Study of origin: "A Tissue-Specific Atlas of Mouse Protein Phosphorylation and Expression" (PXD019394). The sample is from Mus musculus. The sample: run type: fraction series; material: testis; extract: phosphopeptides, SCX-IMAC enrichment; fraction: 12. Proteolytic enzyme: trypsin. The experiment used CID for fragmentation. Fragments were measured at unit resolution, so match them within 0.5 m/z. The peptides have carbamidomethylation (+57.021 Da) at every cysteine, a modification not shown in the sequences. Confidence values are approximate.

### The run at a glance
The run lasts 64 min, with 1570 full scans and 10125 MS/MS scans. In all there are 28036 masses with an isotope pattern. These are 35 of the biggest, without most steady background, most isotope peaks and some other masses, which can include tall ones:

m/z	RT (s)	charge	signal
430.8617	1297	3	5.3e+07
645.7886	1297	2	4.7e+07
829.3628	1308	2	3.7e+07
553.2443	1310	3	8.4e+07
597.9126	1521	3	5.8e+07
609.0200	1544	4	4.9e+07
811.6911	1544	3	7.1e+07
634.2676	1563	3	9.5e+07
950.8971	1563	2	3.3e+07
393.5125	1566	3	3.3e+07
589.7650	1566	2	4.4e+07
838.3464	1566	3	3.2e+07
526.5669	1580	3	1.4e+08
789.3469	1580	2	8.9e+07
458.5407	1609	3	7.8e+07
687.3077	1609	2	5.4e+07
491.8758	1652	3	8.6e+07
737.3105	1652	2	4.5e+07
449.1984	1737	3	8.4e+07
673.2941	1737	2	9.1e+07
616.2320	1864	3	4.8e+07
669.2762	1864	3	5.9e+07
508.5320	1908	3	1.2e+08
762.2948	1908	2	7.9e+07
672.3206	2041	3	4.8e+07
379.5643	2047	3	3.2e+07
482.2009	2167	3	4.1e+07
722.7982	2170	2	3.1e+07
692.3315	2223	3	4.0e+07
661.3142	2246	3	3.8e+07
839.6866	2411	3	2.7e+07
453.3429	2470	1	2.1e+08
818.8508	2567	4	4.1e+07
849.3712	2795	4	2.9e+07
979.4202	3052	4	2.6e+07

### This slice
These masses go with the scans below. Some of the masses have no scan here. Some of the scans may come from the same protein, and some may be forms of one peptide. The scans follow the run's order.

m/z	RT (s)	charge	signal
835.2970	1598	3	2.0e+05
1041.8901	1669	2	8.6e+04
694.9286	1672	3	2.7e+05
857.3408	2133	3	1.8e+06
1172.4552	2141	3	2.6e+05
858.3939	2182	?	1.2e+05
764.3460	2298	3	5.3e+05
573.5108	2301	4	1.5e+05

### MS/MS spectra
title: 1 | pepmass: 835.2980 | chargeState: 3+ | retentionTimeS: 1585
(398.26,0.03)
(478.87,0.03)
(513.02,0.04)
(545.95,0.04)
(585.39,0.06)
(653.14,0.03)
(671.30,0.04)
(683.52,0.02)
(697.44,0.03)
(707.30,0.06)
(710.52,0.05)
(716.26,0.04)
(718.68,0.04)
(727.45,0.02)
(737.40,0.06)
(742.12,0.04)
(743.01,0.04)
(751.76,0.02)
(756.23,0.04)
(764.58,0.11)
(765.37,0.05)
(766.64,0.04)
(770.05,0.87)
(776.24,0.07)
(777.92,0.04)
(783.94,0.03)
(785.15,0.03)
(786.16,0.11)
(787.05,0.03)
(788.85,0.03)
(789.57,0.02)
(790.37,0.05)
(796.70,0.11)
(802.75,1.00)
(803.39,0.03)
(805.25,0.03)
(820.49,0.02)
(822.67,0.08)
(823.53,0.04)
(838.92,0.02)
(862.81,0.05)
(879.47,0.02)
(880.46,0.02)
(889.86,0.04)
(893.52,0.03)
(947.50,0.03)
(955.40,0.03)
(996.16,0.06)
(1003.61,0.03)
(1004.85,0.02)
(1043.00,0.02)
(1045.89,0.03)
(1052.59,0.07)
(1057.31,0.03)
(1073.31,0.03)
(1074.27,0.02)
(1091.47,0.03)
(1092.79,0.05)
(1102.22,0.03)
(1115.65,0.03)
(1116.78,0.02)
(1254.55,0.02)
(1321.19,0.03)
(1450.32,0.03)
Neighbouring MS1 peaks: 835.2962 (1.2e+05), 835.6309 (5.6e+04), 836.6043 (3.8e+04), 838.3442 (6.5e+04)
Peak assignments:
precursor-H3PO4 3+ 802.75
y12 2+ 764.58
b17-H3PO4 2+ 1052.59
y11 2+ 707.30
y9 2+ 585.39
b12 2+ 790.37
y15-H3PO4 2+ 947.50
b3 398.26
b11 1450.32
b8 1091.47
b8-H2O 1073.31
Ranked matches:
  RQIDS[+79.9663]S[+79.9663]EDEDDEDYDNDKR, 0.99
Source protein: Chromodomain-helicase-DNA-binding protein 1 (Chd1, P40201)

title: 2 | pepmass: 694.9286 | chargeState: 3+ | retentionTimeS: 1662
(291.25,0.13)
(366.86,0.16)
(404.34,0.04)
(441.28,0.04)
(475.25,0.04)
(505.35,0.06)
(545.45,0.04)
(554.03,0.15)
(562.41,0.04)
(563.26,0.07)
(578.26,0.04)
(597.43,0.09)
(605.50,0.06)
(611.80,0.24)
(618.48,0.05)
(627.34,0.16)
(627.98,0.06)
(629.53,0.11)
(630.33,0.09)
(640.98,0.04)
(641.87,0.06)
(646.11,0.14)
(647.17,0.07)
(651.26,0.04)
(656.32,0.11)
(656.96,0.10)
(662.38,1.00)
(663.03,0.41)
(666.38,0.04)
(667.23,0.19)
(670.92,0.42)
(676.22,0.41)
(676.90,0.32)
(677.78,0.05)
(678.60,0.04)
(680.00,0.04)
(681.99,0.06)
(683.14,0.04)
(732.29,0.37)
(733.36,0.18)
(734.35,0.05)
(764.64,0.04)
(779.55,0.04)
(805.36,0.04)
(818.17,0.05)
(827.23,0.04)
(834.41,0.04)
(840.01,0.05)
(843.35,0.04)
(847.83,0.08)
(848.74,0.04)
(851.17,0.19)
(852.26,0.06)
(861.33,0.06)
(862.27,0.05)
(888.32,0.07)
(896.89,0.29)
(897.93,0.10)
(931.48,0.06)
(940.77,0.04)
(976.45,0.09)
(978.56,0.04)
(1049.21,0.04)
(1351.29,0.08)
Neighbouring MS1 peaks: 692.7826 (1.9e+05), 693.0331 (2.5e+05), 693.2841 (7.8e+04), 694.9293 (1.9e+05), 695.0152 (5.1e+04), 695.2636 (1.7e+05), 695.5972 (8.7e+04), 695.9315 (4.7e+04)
Peak assignments:
precursor-H3PO4 3+ 662.38
b10 2+ 676.22
y7 732.29
b14 2+ 896.89
b9 2+ 611.80
b10-H2O 2+ 667.23
y15-H3PO4 2+ 851.17
y7 isotope 733.36
b10-H3PO4 2+ or b15 3+ 627.34
y7 2+ 366.86
b8 2+ 554.03
y3 or b4 2+ 291.25
y9 976.45
b10 1351.29
b14-H3PO4 2+ 847.83
b8-H3PO4 2+ 505.35
y8 861.33
y5 475.25
y4 404.34
Ranked matches:
  KRS[+79.9663]EDS[+79.9663]DEDEPCAISGK, 0.99
Source protein: Rho GTPase-activating protein 7 (Dlc1, Q9R0Z9)

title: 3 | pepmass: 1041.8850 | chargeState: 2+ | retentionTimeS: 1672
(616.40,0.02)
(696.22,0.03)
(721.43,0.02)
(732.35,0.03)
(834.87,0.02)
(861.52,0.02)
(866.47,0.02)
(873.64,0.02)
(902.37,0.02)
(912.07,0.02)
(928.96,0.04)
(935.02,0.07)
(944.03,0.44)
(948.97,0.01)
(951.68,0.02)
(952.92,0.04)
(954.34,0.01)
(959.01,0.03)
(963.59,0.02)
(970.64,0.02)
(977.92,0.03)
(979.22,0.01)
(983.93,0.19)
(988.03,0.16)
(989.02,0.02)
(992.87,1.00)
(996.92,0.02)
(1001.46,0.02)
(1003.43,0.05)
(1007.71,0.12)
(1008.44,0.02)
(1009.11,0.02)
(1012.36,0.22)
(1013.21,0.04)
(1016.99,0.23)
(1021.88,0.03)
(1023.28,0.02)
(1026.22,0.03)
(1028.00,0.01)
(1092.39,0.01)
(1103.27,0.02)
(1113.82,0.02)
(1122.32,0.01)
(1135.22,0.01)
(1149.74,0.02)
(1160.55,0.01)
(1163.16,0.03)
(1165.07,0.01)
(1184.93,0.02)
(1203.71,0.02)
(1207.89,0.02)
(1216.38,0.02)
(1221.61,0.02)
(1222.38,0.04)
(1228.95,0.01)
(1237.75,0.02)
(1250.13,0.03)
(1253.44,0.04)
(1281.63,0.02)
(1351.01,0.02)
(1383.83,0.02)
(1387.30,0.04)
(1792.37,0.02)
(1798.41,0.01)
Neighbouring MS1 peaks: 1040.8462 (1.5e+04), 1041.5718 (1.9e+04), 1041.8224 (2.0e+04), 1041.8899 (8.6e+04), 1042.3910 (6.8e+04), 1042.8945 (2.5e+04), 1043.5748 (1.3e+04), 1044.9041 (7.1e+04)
Peak assignments:
precursor-H3PO4 2+ 992.87
y12 1387.30
y16-H3PO4 2+ 928.96
b9 1222.38
b10-H3PO4 1253.44
y7 732.35
y16 2+ 977.92
b5 696.22
b14 1792.37
Ranked matches:
  KRS[+79.9663]EDS[+79.9663]DEDEPCAISGK, 0.99
Source protein: Rho GTPase-activating protein 7 (Dlc1, Q9R0Z9)

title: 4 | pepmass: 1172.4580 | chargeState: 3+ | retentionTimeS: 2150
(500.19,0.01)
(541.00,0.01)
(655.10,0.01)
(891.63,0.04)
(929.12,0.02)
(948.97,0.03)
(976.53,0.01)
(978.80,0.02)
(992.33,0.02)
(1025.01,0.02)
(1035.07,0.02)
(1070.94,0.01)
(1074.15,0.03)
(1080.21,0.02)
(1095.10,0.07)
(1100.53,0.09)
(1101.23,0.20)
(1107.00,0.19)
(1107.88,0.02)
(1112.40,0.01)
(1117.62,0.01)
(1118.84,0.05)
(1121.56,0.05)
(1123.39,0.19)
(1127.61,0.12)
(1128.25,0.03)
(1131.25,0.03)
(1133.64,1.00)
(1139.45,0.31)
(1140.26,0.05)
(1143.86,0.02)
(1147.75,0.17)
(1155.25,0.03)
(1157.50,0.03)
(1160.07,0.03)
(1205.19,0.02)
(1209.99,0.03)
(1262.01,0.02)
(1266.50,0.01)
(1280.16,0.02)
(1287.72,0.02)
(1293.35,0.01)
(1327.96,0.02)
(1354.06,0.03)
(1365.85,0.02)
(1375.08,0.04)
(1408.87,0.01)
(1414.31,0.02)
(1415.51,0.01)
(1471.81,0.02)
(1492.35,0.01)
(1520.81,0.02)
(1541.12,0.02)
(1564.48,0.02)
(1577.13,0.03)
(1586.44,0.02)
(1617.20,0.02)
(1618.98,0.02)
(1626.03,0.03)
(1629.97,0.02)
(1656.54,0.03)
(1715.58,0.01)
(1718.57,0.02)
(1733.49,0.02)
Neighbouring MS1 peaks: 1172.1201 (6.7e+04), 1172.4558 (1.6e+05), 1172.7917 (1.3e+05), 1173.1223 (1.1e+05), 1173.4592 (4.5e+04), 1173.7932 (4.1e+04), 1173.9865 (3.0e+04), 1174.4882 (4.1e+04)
Peak assignments:
precursor-H3PO4 3+ 1139.45
y30-H2O 3+ 1123.39
b20-H2O 2+ 1095.10
y15 2+ 891.63
y19-H2O 2+ 1157.50
y18-H2O 2+ 1074.15
y16 2+ 948.97
b29-H3PO4 2+ 1586.44
y17 2+ 992.33
b16 1733.49
Ranked matches:
  EGEAAGGDHETES[+79.9663]T[+79.9663]SDKETDIDDRYGDLDAR at M+1, 0.30
  EGEAAGGDHETES[+79.9663]TS[+79.9663]DKETDIDDRYGDLDAR at M+1, 0.15
  EGEAAGGDHETEST[+79.9663]S[+79.9663]DKETDIDDRYGDLDAR at M+1, 0.15
  EGEAAGGDHET[+79.9663]ES[+79.9663]TSDKETDIDDRYGDLDAR at M+1, 0.15
Source protein: Phosphatidate cytidylyltransferase 1 (Cds1, P98191), if the peptide is right

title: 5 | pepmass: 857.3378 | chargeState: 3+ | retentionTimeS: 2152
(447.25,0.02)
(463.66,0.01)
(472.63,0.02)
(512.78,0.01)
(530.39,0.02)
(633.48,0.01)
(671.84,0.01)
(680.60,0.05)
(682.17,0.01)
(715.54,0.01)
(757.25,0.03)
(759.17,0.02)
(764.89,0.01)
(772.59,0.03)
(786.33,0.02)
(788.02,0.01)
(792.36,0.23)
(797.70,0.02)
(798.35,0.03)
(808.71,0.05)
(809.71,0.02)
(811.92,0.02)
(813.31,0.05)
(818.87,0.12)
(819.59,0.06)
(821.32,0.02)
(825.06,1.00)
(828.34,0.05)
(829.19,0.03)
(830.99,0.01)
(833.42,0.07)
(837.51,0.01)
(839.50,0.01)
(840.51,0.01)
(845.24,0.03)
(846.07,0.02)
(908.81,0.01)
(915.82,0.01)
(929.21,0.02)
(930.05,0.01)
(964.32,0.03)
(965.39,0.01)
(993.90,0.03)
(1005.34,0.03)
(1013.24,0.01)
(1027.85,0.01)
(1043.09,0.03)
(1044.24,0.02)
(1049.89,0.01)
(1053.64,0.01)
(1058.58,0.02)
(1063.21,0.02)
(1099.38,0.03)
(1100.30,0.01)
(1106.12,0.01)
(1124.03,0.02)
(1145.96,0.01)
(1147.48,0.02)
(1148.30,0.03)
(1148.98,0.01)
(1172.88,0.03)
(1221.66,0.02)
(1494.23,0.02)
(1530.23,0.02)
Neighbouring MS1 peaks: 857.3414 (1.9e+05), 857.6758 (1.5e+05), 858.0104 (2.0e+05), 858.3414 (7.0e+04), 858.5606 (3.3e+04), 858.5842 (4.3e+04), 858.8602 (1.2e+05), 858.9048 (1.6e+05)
Peak assignments:
precursor-H3PO4 3+ 825.06
b7 828.34
b14-H3PO4 2+ 772.59
b7 isotope 829.19
b6 757.25
y8 929.21
b14 2+ 821.32
b9 1058.58
y8 isotope 930.05
Ranked matches:
  KFPDRLADDEGDS[+79.9663]DS[+79.9663]ESVGQSR, 0.55
  KFPDRLADDEGDS[+79.9663]DSES[+79.9663]VGQSR, 0.35
Source protein: Tyrosine-protein kinase BAZ1B (Baz1b, Q9Z277)

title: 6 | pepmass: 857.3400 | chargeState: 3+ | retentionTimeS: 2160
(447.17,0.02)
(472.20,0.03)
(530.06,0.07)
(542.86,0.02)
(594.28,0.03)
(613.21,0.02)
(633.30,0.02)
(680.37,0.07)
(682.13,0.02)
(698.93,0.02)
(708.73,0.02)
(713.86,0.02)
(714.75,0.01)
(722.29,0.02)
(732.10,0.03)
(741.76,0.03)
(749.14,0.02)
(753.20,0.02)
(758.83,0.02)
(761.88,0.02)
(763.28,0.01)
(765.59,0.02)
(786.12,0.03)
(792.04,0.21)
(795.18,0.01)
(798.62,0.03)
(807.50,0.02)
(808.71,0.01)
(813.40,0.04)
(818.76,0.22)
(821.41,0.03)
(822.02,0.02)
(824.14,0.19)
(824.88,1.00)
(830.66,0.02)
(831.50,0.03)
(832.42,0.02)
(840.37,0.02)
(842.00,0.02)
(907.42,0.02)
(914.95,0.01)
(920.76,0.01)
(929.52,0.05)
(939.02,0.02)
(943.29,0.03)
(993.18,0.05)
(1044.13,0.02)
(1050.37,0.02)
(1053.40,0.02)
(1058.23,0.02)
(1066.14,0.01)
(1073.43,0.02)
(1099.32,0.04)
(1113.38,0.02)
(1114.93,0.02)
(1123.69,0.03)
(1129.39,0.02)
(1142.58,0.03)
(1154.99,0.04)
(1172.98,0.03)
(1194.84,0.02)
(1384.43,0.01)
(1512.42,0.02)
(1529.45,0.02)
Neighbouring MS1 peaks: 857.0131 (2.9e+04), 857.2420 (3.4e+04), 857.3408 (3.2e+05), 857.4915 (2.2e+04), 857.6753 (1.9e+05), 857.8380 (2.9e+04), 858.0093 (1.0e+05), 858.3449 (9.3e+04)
Peak assignments:
precursor-H3PO4 3+ 824.88
b12 2+ 680.37
y8 929.52
y18-H3PO4 2+ 993.18
b20 2+ 1154.99
b10 2+ 594.28
y8-H3PO4 831.50
b14 2+ 821.41
y14-H3PO4 1529.45
y13 1512.42
y10-H3PO4 1113.38
y6 633.30
Ranked matches:
  KFPDRLADDEGDS[+79.9663]DS[+79.9663]ESVGQSR, 0.75
  KFPDRLADDEGDS[+79.9663]DSES[+79.9663]VGQSR, 0.15
  KFPDRLADDEGDS[+79.9663]DSESVGQS[+79.9663]R, 0.05
Source protein: Tyrosine-protein kinase BAZ1B (Baz1b, Q9Z277)

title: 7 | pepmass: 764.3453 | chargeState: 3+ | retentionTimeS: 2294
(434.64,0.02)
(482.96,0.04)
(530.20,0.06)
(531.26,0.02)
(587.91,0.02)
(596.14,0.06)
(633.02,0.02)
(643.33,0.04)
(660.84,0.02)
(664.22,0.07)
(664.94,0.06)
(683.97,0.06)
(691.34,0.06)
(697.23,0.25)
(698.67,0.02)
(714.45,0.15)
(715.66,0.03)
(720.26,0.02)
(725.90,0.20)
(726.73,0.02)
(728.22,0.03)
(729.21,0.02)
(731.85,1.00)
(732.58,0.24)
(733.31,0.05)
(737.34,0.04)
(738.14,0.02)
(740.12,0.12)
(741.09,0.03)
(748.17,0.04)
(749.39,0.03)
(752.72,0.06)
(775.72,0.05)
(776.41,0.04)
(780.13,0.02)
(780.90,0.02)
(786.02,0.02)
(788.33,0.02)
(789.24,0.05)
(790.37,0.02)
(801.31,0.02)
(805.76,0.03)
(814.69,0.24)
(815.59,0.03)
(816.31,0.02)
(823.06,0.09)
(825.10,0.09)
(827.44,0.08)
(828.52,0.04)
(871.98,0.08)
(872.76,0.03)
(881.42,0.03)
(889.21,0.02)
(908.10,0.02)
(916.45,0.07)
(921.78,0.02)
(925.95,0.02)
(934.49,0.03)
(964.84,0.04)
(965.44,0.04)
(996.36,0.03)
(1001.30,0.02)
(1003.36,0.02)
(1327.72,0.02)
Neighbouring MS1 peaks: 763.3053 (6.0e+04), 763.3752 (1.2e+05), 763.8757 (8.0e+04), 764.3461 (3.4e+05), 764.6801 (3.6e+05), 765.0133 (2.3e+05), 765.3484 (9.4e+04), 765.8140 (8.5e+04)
Peak assignments:
precursor-H3PO4 3+ 731.85
y18 3+ 697.23
y14 2+ 814.69
b13 2+ 732.58
y6 714.45
b14-H3PO4 2+ 740.12
b15 2+ 825.10
y15-H3PO4 2+ 823.06
y7 827.44
y15 2+ 871.98
b13-H3PO4 2+ 683.97
y4 530.20
b14 2+ 789.24
b15-H3PO4 2+ 775.72
y5 643.33
y17 2+ 964.84
y7 isotope 828.52
b16 2+ 881.42
y13 2+ 786.02
y4 isotope 531.26
b10-H3PO4 1003.36
Ranked matches:
  SDCSVDGGRS[+79.9663]PEHIAILQNR, 0.99
Source protein: LEK1 (Cenpf, Q155P7)

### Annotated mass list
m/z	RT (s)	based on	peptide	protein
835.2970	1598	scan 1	RQIDS[+79.9663]S[+79.9663]EDEDDEDYDNDKR	Chd1
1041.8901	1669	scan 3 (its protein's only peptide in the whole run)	KRS[+79.9663]EDS[+79.9663]DEDEPCAISGK	Dlc1 (rests on one peptide)
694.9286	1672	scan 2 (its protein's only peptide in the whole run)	KRS[+79.9663]EDS[+79.9663]DEDEPCAISGK	Dlc1 (rests on one peptide)
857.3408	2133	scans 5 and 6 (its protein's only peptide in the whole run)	KFPDRLADDEGDS[+79.9663]DS[+79.9663]ESVGQSR (site uncertain)	Baz1b (rests on one peptide)
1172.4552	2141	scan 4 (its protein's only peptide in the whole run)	EGEAAGGDHETES[+79.9663]T[+79.9663]SDKETDIDDRYGDLDAR at M+1 (only a guess)	Cds1, if the peptide is right (rests on one peptide)
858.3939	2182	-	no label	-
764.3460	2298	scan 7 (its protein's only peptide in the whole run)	SDCSVDGGRS[+79.9663]PEHIAILQNR	Cenpf (rests on one peptide)
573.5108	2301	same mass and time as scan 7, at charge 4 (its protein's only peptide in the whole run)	SDCSVDGGRS[+79.9663]PEHIAILQNR	Cenpf (rests on one peptide)